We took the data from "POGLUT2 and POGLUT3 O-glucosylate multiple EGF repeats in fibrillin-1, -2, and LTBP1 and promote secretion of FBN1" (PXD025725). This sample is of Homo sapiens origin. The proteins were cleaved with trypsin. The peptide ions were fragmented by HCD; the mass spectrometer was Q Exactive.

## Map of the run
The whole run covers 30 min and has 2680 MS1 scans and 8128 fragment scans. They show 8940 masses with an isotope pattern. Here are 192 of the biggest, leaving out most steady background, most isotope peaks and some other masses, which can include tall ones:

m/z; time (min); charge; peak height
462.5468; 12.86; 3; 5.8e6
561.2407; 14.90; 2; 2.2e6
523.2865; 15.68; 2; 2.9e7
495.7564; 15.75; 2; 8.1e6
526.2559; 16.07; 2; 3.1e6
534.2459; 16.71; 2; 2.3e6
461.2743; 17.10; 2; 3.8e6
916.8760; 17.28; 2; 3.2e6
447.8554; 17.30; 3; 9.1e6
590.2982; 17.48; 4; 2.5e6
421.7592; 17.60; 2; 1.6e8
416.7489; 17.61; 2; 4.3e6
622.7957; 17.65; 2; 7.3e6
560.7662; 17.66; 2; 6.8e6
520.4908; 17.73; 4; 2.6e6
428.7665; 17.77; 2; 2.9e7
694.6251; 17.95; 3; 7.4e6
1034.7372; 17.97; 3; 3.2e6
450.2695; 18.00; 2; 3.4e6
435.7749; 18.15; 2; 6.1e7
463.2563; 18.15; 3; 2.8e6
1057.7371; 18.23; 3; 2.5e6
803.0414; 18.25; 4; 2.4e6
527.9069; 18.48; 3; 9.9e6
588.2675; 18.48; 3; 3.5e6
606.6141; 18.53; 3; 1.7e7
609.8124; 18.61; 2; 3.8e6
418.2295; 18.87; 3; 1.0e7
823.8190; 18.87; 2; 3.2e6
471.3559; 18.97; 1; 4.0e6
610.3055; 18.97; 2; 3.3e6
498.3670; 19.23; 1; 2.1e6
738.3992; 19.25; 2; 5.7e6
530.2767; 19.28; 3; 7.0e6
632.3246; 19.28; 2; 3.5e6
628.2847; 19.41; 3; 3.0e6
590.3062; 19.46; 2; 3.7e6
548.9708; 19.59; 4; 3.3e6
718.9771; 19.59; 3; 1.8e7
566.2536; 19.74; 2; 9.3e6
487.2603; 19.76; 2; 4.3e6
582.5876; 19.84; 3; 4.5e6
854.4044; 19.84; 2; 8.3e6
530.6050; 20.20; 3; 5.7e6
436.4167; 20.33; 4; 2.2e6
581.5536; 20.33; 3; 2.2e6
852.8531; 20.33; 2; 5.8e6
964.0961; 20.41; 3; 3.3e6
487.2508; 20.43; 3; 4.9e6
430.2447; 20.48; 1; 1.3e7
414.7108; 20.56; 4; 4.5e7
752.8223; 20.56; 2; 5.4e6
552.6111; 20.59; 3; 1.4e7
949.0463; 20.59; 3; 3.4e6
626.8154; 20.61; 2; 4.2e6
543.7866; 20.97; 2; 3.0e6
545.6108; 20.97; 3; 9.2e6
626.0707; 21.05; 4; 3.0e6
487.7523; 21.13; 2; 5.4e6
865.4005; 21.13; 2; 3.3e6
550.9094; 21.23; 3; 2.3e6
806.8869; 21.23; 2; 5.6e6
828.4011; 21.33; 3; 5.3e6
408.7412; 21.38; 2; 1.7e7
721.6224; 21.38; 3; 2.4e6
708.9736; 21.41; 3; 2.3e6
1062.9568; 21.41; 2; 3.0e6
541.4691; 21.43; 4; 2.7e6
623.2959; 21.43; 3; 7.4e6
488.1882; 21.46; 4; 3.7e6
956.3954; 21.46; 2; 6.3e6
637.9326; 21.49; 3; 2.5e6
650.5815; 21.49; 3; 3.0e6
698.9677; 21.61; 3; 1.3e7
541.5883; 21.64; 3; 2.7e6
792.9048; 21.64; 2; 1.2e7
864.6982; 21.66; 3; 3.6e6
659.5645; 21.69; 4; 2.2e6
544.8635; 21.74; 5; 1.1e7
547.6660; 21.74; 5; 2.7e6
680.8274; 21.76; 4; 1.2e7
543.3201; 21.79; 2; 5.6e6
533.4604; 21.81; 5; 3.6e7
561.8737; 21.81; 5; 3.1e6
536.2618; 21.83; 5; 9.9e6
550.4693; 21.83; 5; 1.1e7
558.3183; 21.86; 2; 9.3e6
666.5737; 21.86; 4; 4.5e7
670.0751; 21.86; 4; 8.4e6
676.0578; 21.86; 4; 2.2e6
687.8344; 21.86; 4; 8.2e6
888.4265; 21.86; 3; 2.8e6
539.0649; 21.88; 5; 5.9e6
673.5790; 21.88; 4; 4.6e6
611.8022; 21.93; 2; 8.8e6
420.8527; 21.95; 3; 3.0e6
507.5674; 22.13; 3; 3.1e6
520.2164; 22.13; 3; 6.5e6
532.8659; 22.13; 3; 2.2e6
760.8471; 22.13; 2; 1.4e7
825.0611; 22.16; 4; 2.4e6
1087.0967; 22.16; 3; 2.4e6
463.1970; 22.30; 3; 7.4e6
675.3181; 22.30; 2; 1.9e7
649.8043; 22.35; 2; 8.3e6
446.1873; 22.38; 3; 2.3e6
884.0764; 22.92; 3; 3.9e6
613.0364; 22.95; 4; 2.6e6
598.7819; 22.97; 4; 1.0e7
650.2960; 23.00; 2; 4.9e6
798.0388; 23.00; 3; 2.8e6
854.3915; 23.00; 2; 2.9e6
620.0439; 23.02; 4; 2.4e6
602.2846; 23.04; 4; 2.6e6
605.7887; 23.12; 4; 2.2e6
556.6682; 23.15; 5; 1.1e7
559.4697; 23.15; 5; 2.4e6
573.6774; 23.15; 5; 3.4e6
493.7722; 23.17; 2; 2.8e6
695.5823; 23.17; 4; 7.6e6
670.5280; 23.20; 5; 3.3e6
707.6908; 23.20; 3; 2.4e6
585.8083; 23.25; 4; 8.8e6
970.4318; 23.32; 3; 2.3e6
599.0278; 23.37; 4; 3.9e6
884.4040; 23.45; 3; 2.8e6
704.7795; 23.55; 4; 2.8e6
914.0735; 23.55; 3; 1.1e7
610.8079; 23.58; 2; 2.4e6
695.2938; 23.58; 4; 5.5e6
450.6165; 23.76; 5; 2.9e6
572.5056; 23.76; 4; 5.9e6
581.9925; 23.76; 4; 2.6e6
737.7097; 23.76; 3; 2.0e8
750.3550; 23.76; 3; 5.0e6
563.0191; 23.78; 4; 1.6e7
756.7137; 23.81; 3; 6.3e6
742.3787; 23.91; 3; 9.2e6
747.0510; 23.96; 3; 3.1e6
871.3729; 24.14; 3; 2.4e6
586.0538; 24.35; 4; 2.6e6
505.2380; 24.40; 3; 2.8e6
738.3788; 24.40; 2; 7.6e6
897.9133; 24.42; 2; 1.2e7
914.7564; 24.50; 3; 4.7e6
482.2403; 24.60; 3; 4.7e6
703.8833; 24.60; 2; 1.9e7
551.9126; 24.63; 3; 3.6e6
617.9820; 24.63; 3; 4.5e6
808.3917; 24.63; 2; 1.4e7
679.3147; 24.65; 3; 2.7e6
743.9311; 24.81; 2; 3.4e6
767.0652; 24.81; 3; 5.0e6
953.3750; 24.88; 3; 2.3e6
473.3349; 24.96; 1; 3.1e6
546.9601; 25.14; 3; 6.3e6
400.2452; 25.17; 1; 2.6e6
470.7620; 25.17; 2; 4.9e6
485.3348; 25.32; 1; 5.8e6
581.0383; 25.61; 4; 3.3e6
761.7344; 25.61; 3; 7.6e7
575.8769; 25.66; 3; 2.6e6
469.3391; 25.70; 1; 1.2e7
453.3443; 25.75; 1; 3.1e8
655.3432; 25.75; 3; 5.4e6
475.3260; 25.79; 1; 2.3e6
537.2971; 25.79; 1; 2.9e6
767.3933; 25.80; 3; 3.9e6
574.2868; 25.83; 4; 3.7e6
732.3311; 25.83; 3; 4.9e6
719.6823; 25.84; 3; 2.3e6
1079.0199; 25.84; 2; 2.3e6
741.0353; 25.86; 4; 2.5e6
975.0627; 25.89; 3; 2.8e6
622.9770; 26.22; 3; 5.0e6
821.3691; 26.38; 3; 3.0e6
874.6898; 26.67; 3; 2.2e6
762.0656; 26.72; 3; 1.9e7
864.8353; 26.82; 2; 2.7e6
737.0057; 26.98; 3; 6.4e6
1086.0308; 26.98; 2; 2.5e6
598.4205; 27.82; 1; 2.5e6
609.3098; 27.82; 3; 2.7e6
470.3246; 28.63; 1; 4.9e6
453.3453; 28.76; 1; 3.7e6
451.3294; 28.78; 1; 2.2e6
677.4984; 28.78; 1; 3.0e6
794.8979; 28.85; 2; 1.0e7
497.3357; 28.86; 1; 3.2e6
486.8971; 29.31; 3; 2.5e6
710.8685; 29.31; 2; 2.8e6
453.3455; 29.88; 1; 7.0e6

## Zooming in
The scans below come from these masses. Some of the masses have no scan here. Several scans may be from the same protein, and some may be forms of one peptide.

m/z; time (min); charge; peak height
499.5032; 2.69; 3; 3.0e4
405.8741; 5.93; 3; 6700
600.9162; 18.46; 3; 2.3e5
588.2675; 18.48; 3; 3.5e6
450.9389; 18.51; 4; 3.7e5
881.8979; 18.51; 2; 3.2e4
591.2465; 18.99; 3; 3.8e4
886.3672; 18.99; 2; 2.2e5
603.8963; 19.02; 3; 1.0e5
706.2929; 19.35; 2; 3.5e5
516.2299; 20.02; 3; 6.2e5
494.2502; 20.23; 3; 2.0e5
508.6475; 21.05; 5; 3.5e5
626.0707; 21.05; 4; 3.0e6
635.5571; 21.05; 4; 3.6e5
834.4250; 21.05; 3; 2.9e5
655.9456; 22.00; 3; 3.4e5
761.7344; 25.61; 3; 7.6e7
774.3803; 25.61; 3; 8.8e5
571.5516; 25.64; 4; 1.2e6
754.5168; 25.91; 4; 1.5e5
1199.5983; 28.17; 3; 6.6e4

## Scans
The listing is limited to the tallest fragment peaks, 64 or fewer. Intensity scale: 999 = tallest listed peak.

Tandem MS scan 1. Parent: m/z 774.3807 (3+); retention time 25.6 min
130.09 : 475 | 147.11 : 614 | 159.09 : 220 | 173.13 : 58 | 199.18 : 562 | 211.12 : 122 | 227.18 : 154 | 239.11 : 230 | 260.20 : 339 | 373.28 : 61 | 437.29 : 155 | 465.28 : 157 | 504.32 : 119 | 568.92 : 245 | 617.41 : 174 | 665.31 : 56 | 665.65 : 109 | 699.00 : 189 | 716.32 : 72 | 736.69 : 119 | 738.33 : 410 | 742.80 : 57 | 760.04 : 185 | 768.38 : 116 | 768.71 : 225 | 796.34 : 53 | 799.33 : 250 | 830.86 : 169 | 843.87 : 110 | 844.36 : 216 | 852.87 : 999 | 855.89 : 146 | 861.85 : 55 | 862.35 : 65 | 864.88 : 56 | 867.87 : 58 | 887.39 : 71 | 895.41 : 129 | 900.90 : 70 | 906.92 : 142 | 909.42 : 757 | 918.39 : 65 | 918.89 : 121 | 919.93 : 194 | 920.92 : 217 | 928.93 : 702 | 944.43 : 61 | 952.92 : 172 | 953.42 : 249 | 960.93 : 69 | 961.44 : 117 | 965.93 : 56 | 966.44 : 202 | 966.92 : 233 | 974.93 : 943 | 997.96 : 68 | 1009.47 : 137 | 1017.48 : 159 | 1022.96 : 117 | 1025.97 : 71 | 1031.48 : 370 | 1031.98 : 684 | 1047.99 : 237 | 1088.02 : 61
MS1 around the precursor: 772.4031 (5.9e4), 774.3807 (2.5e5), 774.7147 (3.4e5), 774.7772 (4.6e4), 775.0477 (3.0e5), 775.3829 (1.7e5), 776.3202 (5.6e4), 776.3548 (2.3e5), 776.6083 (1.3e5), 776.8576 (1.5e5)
Peak labels:
mz,ion
130.09,y1-NH3
147.11,y1
199.18,a2
211.12,internal-TH-CO
227.18,b2
239.11,internal-TH
260.20,y2
373.28,y3
437.29,a4
465.28,b4
504.32,y4
617.41,y5
665.31,y17+++
665.65,y17+++ 13C
699.00,y18+++
736.69,y19+++
738.33,b13++
768.38,parent-H2O+++
768.71,parent-NH3+++
843.87,b15-H2O++
844.36,b15-NH3++
852.87,b15++
900.90,b16-NH3++
909.42,b16++
919.93,y16-H2O++
928.93,y16++
965.93,b17-H2O++
974.93,b17++
1022.96,b18-NH3++
1031.48,b18++
1031.98,b18++ 13C
1047.99,y18++
1088.02,b19++
Top candidate: IITHPNFNGNTLDNDIMLIK plus a calcium ion in place of two protons (+37.947 Da), site not determined
Chance of being right: 40%
From: Trypsin (P00761, Sus scrofa), a common contaminant, if the peptide is right

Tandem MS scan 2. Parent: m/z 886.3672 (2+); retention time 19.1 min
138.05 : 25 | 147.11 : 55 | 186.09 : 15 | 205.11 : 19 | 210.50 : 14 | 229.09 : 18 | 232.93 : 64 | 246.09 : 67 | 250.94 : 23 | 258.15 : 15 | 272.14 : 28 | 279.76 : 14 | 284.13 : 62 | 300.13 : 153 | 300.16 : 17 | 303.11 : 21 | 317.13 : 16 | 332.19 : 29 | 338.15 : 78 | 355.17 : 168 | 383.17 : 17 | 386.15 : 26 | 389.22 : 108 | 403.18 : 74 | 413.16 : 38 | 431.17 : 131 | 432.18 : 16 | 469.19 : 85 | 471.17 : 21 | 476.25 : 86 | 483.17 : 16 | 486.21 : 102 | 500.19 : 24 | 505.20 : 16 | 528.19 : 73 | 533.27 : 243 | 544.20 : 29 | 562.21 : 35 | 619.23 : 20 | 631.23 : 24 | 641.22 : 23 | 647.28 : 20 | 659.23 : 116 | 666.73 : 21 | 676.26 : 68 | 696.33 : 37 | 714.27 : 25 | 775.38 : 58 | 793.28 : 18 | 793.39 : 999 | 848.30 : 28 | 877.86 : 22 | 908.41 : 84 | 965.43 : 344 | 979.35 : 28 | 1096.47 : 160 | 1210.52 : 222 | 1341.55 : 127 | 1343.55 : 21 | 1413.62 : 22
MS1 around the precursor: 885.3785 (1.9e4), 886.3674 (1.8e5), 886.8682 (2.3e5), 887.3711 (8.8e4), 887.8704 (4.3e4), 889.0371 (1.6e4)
Peak labels:
mz,ion
147.11,y1
186.09,internal-GQ
229.09,internal-GGGG
246.09,b3
258.15,y2-NH3
303.11,b4
317.13,internal-AMN
332.19,y3
389.22,y4
403.18,a6
413.16,b6-H2O
431.17,b6
476.25,y5
533.27,y6
544.20,b7-H2O
562.21,b7
659.23,b8-NH3
676.26,b8
696.33,y7
775.38,y8-H2O
793.39,y8
908.41,y9
965.43,y10
979.35,b11
1096.47,y11
1210.52,y12
1341.55,y13
Top candidate: MGGGGAMNMGDPYGSGGQK
Chance of being right: 99%
From: Splicing factor, proline- and glutamine-rich (SFPQ, P23246)

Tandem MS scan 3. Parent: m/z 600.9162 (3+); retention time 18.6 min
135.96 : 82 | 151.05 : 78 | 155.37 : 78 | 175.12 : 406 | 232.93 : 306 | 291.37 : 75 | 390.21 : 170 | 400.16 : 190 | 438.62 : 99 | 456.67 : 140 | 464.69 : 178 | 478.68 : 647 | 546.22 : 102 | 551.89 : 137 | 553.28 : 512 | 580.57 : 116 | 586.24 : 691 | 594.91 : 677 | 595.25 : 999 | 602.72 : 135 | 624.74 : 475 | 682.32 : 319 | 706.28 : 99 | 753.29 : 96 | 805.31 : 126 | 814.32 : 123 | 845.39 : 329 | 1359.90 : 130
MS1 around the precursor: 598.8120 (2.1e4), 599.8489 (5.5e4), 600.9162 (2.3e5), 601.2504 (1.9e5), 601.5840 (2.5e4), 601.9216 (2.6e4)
Peak labels:
mz,ion
175.12,y1
390.21,y3
478.68,b8++
551.89,y13+++
553.28,y4
594.91,parent-H2O+++
595.25,parent-NH3+++
624.74,b10++
682.32,y5
706.28,b11++
805.31,b13-NH3++
845.39,y6
Top candidate: FAQHGTFEYEYSQR, carrying a calcium ion in place of two protons (+37.947 Da) at an undetermined site
Chance of being right: 40%
From: Splicing factor, proline- and glutamine-rich (SFPQ, P23246), if the peptide is right

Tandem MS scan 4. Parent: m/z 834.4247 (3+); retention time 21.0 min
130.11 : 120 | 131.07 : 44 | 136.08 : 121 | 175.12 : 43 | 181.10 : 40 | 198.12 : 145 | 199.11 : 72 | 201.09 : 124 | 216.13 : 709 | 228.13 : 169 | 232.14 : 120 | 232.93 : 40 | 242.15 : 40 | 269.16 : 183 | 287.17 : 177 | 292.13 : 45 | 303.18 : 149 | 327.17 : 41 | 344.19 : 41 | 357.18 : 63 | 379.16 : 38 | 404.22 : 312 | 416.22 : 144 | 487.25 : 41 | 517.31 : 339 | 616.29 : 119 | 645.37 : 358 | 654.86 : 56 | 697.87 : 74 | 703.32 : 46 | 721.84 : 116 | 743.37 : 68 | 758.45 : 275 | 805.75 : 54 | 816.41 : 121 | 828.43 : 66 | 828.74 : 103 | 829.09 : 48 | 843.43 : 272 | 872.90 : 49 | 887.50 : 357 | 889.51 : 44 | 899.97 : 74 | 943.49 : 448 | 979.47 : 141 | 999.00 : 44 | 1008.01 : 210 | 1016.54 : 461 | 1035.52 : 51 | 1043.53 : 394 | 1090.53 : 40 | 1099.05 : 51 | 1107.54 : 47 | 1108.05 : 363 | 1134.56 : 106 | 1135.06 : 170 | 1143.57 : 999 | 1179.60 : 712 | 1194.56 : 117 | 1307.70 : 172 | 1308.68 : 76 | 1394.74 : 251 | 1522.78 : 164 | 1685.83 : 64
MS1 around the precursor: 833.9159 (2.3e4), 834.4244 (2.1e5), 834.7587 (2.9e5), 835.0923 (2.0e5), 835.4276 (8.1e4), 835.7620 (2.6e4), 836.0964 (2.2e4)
Peak labels:
mz,ion
136.08,immonium Y
175.12,y1
198.12,b2-H2O
199.11,b2-NH3
201.09,internal-AE
216.13,b2
232.14,y2
242.15,internal-LQ
269.16,b3-H2O
287.17,b3
292.13,internal-YQ
303.18,y3
379.16,internal-YQS
404.22,y4
416.22,b4
487.25,b5
517.31,y5
616.29,b6
645.37,y6
697.87,y12++
703.32,b7
743.37,b13++
758.45,y7
816.41,b8
828.43,parent-H2O+++
828.74,parent-NH3+++
843.43,y14++
887.50,y8
899.97,y15++
943.49,y16++
979.47,b9
999.00,y17-H2O++
1008.01,y17++
1016.54,y9
1043.53,y18++
1099.05,y19-H2O++
1107.54,b10
1108.05,y19++
1134.56,y20-H2O++
1135.06,y20-NH3++
1143.57,y20++
1179.60,y10
1194.56,b11
1307.70,y11
1394.74,y12
1522.78,y13
1685.83,y14
Top candidate: SKAEAESLYQSKYEELQITAGR
Chance of being right: 99%
From: Keratin, type II cytoskeletal 1 (KRT1, P04264) (or a close relative), a common contaminant

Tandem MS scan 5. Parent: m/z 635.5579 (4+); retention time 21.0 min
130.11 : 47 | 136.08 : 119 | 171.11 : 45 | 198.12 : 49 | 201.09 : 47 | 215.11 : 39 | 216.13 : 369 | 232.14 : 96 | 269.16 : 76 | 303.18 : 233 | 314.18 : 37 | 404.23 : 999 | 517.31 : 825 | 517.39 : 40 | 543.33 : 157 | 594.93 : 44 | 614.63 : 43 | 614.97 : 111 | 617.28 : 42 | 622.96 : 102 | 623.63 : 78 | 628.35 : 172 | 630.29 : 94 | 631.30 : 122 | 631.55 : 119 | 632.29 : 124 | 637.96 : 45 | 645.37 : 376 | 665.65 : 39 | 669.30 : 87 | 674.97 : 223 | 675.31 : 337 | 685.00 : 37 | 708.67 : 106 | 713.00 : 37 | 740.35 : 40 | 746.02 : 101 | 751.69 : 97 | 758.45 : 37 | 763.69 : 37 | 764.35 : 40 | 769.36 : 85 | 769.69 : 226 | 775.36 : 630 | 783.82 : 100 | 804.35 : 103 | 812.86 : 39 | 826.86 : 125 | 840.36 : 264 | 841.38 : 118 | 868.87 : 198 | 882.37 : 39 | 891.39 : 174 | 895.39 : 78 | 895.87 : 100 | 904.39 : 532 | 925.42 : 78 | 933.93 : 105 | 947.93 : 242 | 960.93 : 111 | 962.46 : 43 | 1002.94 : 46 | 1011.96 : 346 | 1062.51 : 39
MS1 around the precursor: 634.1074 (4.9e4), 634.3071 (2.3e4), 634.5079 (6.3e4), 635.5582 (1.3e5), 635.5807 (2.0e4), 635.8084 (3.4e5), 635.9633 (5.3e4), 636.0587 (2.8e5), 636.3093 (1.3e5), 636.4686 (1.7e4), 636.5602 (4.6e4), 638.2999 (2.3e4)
Relative to scan 4, the neutral mass is about 37.95 Da heavier. Shared peaks include scan 4's b2, y2, y3, y4, y5, y6 and y7. Shifted by that mass, divided by the ion's charge: scan 4's y16++ to 962.46, y18++ to 1062.51.
Peak labels:
mz,ion
136.08,immonium Y
198.12,b2-H2O
201.09,internal-AE
215.11,y2-NH3
216.13,b2
232.14,y2
269.16,b3-H2O
303.18,y3
314.18,y6-H2O++
404.23,y4
517.31,y5
628.35,y6-NH3
631.30,parent-NH3++++
631.55,parent-NH3++++ 13C
632.29,b16+++
645.37,y6
674.97,b17+++
675.31,b17+++ 13C
685.00,y17+++
708.67,y18+++
751.69,y19+++
758.45,y7
775.36,y20+++
882.37,b15-H2O++
891.39,b15++
947.93,b16++
962.46,y16++
1002.94,b17-H2O++
1011.96,b17++
1062.51,y18++
Top candidate: SKAEAESLYQSKYEELQITAGR, carrying a calcium ion in place of two protons (+37.947 Da) at an undetermined site
Chance of being right: 90%
From: Keratin, type II cytoskeletal 1 (KRT1, P04264) (or a close relative), a common contaminant

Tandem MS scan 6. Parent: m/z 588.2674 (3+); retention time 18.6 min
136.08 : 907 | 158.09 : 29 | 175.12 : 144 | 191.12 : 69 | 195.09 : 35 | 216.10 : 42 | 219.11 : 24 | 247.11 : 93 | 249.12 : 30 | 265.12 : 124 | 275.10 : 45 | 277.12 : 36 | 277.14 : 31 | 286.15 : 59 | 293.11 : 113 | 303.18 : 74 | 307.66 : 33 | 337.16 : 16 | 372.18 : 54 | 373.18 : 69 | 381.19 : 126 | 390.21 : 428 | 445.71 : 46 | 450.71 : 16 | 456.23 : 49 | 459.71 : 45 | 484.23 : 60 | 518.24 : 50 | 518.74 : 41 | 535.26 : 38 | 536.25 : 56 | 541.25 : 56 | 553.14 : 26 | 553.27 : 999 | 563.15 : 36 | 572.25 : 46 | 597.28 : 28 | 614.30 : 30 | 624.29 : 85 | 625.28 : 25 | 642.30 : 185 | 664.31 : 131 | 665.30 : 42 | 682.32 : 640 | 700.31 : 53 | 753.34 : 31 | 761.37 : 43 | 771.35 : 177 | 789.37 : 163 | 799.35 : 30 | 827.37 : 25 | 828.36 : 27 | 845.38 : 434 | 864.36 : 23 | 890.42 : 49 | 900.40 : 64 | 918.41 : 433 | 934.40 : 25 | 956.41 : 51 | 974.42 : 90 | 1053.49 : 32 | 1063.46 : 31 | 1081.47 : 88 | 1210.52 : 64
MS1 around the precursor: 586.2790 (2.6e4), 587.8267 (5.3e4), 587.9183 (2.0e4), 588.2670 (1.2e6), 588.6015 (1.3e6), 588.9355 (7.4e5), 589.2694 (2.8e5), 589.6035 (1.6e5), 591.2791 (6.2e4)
Peak labels:
mz,ion
136.08,immonium Y
158.09,y1-NH3
175.12,y1
191.12,a2
195.09,internal-HG
216.10,internal-SQ
219.11,b2
249.12,internal-TF
265.12,internal-EY-CO
275.10,internal-EY-H2O
277.12,internal-FE
277.14,y4++
286.15,y2-NH3
293.11,internal-EY
303.18,y2
337.16,internal-AQH
373.18,y3-NH3
390.21,y3
450.71,b8-H2O++
456.23,a4
459.71,b8++
484.23,b4
535.26,y4-H2O
536.25,y4-NH3
541.25,b5
553.27,y4
614.30,a6
624.29,b6-H2O
625.28,b6-NH3
642.30,b6
664.31,y5-H2O
682.32,y5
700.31,y11-NH3++
761.37,a7
771.35,b7-H2O
789.37,b7
799.35,y13-H2O++
827.37,y6-H2O
828.36,y6-NH3
845.38,y6
890.42,a8
900.40,b8-H2O
918.41,b8
956.41,y7-H2O
974.42,y7
1063.46,b9-H2O
1081.47,b9
1210.52,b10
Top candidate: FAQHGTFEYEYSQR
Chance of being right: 99%
From: Splicing factor, proline- and glutamine-rich (SFPQ, P23246)

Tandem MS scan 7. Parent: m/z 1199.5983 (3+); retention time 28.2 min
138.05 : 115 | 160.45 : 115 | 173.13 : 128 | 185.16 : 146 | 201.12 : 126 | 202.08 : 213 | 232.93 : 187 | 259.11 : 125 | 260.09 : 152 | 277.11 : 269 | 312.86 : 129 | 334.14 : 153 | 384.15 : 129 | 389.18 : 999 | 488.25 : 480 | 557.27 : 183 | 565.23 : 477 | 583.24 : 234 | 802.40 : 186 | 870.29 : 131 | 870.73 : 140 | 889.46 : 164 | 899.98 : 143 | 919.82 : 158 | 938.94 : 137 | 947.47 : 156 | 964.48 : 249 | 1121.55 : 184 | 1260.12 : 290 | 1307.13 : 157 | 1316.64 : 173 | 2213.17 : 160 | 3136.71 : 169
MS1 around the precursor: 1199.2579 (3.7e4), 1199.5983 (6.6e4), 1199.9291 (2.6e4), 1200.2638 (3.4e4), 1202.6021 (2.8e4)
Peak labels: none made
Top candidate: not identified

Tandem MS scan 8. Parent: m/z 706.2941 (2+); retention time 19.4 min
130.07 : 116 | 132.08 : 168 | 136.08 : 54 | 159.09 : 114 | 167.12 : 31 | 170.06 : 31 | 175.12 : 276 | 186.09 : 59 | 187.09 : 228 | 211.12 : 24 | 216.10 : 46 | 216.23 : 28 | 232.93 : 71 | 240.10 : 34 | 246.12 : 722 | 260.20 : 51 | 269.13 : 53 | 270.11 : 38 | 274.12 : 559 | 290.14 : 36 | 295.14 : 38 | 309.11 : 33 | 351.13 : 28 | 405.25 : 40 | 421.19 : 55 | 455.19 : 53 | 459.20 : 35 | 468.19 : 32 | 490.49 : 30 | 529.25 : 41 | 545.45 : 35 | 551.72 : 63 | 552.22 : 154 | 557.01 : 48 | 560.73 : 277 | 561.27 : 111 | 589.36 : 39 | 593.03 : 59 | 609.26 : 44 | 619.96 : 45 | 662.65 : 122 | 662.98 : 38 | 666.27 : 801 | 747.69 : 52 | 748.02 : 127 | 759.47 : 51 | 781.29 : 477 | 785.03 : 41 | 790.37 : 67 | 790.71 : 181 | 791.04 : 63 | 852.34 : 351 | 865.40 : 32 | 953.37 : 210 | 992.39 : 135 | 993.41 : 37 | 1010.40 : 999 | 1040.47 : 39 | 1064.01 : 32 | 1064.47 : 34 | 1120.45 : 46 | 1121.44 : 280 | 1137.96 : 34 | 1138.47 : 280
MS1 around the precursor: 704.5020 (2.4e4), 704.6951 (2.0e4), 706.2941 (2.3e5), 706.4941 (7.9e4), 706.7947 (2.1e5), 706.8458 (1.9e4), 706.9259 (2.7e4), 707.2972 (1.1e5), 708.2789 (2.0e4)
Peak labels:
mz,ion
159.09,immonium W
175.12,y1
186.09,internal-QG
246.12,a2
274.12,b2
290.14,y2
421.19,y3
459.20,b4
468.19,y9-H2O++
552.22,y4
560.73,y11-H2O++
666.27,y6
781.29,y7
852.34,y8
953.37,y9
992.39,y10-H2O
1010.40,y10
1120.45,y11-H2O
1121.44,y11-NH3
1138.47,y11
Top candidate: SWQGTADGGMMDR
Chance of being right: 99%
From: Scaffold attachment factor B1 (SAFB, Q15424)

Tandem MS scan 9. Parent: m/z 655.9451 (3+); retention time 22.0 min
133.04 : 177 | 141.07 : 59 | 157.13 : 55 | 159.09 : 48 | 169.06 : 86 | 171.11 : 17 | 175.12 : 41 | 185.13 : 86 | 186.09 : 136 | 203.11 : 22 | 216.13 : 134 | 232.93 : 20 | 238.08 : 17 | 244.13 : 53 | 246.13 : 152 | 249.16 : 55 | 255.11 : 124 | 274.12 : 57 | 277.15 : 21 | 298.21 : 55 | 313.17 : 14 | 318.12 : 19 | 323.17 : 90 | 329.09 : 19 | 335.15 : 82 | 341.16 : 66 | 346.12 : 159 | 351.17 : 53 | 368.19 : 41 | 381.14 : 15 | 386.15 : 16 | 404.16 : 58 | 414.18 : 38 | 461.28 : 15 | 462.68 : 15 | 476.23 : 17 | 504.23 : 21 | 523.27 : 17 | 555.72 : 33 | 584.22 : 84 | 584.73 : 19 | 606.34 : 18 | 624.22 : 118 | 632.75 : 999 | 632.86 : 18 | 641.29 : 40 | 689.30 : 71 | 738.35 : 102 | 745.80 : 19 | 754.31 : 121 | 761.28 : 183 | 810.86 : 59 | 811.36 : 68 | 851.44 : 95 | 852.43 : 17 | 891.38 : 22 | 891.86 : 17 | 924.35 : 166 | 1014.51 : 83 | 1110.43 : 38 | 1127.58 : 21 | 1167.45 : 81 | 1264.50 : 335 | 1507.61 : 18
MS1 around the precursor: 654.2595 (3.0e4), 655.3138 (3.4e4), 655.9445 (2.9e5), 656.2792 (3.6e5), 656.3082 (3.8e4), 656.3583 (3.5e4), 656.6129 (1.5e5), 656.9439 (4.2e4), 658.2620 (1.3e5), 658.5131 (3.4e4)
Peak labels: none made
Top candidate: unknown

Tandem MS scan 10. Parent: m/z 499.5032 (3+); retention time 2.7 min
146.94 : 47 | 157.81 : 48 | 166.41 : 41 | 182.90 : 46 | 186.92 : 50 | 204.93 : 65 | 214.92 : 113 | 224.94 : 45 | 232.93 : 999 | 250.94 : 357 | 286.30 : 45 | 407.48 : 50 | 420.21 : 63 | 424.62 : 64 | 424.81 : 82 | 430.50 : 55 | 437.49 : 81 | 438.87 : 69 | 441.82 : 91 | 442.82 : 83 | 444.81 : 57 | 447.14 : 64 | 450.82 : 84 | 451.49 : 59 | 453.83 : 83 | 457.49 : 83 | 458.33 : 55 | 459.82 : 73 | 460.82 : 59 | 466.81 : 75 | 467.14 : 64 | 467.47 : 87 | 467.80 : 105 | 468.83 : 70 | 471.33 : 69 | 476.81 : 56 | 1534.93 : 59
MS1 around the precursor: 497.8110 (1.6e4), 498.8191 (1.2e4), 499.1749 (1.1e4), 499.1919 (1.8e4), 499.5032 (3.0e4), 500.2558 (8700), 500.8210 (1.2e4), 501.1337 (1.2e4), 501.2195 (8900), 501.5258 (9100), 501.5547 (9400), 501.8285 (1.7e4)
Peak labels: none made
Top candidate: not identified

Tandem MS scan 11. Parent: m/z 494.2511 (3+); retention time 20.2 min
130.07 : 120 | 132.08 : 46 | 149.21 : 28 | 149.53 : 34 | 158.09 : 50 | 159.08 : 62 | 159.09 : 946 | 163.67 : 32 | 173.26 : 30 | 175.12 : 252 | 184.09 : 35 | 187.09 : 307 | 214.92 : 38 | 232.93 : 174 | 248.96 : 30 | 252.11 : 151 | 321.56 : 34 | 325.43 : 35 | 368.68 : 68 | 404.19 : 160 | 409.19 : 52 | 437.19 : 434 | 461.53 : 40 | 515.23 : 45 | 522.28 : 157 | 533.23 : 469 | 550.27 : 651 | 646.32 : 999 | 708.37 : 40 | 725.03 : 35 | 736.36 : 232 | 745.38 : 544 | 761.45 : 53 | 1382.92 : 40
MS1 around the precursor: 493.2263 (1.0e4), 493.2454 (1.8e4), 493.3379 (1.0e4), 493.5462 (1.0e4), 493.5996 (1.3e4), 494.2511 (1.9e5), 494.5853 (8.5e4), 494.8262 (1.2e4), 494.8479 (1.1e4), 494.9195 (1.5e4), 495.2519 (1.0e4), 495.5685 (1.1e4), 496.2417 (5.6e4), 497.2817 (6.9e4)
Peak labels:
mz,ion
158.09,y1-NH3
159.09,immonium W
175.12,y1
252.11,b2
368.68,b6++
404.19,y3
409.19,a4
437.19,b4
515.23,y4-H2O
533.23,y4
550.27,b5
646.32,y5
736.36,b6
745.38,y6
Top candidate: HNGQIWVLENDR
Chance of being right: 99%
From: Protein kinase C-binding protein NELL2 (NELL2, Q99435)

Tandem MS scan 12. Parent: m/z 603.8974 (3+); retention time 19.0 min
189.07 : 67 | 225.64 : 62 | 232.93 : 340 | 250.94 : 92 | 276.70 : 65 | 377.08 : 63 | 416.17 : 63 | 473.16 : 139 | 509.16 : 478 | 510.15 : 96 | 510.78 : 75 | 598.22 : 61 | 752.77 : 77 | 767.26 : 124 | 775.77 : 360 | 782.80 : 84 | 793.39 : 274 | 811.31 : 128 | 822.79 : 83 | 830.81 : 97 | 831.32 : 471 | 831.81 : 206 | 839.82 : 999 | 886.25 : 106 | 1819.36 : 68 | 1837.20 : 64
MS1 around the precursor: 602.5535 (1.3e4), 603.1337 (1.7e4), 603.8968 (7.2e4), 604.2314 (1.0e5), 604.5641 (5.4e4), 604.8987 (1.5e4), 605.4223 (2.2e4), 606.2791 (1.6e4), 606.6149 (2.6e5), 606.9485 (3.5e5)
Peak labels:
mz,ion
189.07,b2
598.22,parent-NH3+++
782.80,y16++
793.39,y8
811.31,y17++
830.81,y18-H2O++
831.32,y18-NH3++
839.82,y18++
Top candidate: MGGGGAMNMGDPYGSGGQK with a potassium ion in place of a proton (+37.956 Da); the site is not settled
Chance of being right: 40%
From: Splicing factor, proline- and glutamine-rich (SFPQ, P23246), if the peptide is right

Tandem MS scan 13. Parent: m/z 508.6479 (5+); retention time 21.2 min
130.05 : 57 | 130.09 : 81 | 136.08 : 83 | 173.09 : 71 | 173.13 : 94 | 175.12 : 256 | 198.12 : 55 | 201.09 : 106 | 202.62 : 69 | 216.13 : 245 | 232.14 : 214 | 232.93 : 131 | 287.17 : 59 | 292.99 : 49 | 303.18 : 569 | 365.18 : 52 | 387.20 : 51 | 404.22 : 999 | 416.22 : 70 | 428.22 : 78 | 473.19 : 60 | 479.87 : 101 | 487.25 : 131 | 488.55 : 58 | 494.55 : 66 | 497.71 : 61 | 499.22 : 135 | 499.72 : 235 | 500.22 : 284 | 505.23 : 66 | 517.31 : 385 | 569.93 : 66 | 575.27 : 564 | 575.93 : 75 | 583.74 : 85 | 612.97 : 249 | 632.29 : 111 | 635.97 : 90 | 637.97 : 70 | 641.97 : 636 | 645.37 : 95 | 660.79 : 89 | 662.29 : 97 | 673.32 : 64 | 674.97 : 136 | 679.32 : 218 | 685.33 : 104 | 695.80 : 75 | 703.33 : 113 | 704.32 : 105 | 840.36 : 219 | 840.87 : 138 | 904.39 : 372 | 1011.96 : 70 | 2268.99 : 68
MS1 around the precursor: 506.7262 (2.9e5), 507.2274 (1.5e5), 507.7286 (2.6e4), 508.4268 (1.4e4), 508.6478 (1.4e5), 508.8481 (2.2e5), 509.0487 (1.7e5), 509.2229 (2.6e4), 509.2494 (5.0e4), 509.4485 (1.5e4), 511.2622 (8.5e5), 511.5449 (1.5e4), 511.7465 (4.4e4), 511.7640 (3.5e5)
Same neutral mass as scan 5, at another charge and at about the same time. A modification may sit on another residue here, which would move the fragments between the two sites. Recurring here: scan 5's b16+++, b17++, b17+++, y2, y3, y4, y5 and y6.
Peak labels:
mz,ion
136.08,immonium Y
173.09,internal-TA
175.12,y1
198.12,b2-H2O
201.09,internal-AE
202.62,y4++
216.13,b2
232.14,y2
287.17,b3
303.18,y3
387.20,y4-NH3
404.22,y4
416.22,b4
487.25,b5
505.23,parent-NH3^5
517.31,y5
575.27,y14+++
612.97,y15+++
632.29,b16+++
641.97,y16+++
645.37,y6
673.32,y11++
674.97,b17+++
685.33,b7-H2O
703.33,b7
1011.96,b17++
Top candidate: SKAEAESLYQSKYEELQITAGR and a calcium ion in place of two protons (+37.947 Da), position not fixed by the fragments
Chance of being right: 90%
From: Keratin, type II cytoskeletal 1 (KRT1, P04264) (or a close relative), a common contaminant

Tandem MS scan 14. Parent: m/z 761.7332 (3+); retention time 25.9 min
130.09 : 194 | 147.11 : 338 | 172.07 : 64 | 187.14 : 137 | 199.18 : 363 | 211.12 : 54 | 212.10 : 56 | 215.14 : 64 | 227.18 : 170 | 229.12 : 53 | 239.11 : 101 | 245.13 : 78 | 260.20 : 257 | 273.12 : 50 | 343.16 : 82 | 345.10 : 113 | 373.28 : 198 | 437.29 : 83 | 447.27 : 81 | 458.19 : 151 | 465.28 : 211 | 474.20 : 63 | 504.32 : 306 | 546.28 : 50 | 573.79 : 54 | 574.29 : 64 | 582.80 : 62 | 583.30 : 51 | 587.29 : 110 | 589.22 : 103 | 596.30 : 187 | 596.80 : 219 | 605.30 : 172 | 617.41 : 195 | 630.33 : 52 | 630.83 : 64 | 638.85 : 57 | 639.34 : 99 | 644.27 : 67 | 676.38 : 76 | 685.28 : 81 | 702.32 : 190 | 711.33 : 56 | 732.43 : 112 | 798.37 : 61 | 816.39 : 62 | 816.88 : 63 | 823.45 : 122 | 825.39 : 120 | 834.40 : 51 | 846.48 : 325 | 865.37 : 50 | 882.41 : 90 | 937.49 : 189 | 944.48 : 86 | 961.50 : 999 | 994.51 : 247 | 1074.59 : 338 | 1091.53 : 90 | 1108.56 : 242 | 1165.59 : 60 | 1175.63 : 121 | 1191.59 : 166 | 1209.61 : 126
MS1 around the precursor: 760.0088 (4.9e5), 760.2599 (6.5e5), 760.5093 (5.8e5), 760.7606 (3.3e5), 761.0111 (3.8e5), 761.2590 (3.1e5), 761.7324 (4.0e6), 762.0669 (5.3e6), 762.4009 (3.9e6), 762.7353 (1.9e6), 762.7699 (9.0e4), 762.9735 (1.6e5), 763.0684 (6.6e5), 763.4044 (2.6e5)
Peak labels:
mz,ion
130.09,y1-NH3
147.11,y1
172.07,internal-NG
187.14,y3++
199.18,a2
211.12,internal-TH-CO
212.10,internal-PN
215.14,internal-IT
227.18,b2
229.12,internal-LD
239.11,internal-TH
245.13,internal-IM
260.20,y2
273.12,internal-GNT
343.16,internal-LDN
345.10,internal-DND
373.28,y3
437.29,a4
447.27,b4-H2O
458.19,internal-LDND
465.28,b4
474.20,internal-NDIM
504.32,y4
596.30,b11-H2O++
596.80,b11-NH3++
605.30,b11++
617.41,y5
676.38,b6
732.43,y6
823.45,b7
825.39,b15-NH3++
846.48,y7
937.49,b8
944.48,y8-NH3
961.50,y8
994.51,b9
1074.59,y9
1091.53,b10-NH3
1108.56,b10
1175.63,y10
1191.59,b11-H2O
1209.61,b11
Top candidate: IITHPNFNGNTLDNDIMLIK
Chance of being right: 99%
From: Trypsin (P00761, Sus scrofa), a common contaminant

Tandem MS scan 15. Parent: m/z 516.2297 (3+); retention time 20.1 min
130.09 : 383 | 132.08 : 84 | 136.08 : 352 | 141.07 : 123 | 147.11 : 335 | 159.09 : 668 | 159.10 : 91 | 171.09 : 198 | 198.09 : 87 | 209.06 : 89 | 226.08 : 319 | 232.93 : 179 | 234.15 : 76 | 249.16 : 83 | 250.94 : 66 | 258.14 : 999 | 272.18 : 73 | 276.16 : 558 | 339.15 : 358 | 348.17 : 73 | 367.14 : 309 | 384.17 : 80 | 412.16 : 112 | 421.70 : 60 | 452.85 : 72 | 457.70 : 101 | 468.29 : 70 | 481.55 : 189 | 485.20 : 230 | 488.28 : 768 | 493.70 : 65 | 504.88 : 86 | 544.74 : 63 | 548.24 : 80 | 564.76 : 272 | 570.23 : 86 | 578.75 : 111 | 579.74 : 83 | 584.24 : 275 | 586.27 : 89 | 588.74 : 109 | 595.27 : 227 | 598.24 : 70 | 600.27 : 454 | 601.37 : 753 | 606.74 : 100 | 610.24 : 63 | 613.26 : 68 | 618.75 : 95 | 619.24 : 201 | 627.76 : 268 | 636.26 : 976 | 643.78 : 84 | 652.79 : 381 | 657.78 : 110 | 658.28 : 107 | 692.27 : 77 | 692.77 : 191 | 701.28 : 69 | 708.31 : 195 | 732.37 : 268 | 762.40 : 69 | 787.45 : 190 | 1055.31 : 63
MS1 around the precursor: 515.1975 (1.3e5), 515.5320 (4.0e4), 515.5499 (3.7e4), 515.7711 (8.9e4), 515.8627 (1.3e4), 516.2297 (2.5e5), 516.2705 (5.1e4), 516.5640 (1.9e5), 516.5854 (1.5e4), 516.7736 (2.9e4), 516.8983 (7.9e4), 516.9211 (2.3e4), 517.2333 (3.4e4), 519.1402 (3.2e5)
Peak labels: none made
Top candidate: no reliable match

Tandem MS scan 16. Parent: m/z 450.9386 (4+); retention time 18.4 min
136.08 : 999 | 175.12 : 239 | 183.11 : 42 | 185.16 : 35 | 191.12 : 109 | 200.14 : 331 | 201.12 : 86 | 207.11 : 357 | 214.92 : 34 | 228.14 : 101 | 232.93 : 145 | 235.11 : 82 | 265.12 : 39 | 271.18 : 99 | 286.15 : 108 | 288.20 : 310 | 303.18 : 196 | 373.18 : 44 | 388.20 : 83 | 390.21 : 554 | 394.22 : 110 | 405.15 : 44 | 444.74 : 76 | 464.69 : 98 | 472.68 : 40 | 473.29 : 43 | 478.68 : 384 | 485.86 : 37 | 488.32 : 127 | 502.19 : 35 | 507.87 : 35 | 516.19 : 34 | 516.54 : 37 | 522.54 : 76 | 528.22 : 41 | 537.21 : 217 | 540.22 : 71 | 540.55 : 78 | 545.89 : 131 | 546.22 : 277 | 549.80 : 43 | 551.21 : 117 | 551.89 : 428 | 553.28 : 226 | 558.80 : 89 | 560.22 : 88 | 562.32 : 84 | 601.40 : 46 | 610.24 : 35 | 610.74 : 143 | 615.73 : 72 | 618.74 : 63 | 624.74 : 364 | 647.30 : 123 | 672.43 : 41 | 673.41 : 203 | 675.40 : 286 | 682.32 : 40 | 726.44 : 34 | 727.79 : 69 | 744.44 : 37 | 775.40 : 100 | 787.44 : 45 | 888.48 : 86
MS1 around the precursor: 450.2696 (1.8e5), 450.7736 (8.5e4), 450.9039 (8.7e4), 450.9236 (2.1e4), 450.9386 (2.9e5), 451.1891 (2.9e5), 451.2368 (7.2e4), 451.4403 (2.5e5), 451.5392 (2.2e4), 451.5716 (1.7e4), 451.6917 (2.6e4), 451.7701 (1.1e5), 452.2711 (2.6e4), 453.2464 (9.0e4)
Compared with scan 6, the neutral mass is about 37.94 Da heavier. Recurring here: scan 6's y1, y2, y3, y4 and y5. Shifted by that mass, divided by the ion's charge: that scan's b8++ to 478.68.
Peak labels:
mz,ion
136.08,immonium Y
175.12,y1
191.12,a2
286.15,y2-NH3
303.18,y2
373.18,y3-NH3
390.21,y3
478.68,b8++
528.22,y12+++
551.21,b9-H2O++
551.89,y13+++
553.28,y4
560.22,b9++
615.73,b10-H2O++
624.74,b10++
682.32,y5
727.79,y11++
Top candidate: FAQHGTFEYEYSQR, carrying a calcium ion in place of two protons (+37.947 Da) at an undetermined site
Chance of being right: 90%
From: Splicing factor, proline- and glutamine-rich (SFPQ, P23246)

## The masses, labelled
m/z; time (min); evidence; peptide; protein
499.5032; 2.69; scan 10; no label; -
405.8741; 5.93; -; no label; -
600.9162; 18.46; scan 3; FAQHGTFEYEYSQR, carrying a calcium ion in place of two protons (+37.947 Da) at an undetermined site (only a guess); SFPQ, if the peptide is right
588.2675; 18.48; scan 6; FAQHGTFEYEYSQR; SFPQ
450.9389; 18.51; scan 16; FAQHGTFEYEYSQR and a calcium ion in place of two protons (+37.947 Da), position not fixed by the fragments; SFPQ
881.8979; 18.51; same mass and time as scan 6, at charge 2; FAQHGTFEYEYSQR; SFPQ
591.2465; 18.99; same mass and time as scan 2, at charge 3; MGGGGAMNMGDPYGSGGQK; SFPQ
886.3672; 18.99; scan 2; MGGGGAMNMGDPYGSGGQK; SFPQ
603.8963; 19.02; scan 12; MGGGGAMNMGDPYGSGGQK with a potassium ion in place of a proton (+37.956 Da) (unlocalised) (only a guess); SFPQ, if the peptide is right
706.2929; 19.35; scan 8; SWQGTADGGMMDR; SAFB
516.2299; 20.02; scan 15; no label; -
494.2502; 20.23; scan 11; HNGQIWVLENDR; NELL2
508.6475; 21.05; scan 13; SKAEAESLYQSKYEELQITAGR with a calcium ion in place of two protons (+37.947 Da) (unlocalised); KRT1 (or a close relative), a contaminant
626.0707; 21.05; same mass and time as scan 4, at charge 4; SKAEAESLYQSKYEELQITAGR; KRT1 (or a close relative), a contaminant
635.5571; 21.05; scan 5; SKAEAESLYQSKYEELQITAGR + a calcium ion in place of two protons (+37.947 Da) (site open); KRT1 (or a close relative), a contaminant
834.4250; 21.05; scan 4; SKAEAESLYQSKYEELQITAGR; KRT1 (or a close relative), a contaminant
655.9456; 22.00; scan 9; no label; -
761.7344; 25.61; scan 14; IITHPNFNGNTLDNDIMLIK; Trypsin (P00761) of Sus scrofa, a contaminant
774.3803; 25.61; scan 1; IITHPNFNGNTLDNDIMLIK plus a calcium ion in place of two protons (+37.947 Da), site not determined (only a guess); Trypsin (P00761) of Sus scrofa, a contaminant, if the peptide is right
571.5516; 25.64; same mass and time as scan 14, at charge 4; IITHPNFNGNTLDNDIMLIK; Trypsin (P00761) of Sus scrofa, a contaminant
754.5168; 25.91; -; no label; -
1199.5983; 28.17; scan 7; no label; -

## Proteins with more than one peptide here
- Scans 2, 6 and 16: 2 peptides of Splicing factor, proline- and glutamine-rich (SFPQ, P23246). These scans cover residues 480-493 and 612-630 of its 707 residues. Scans 3 and 12 may belong here too.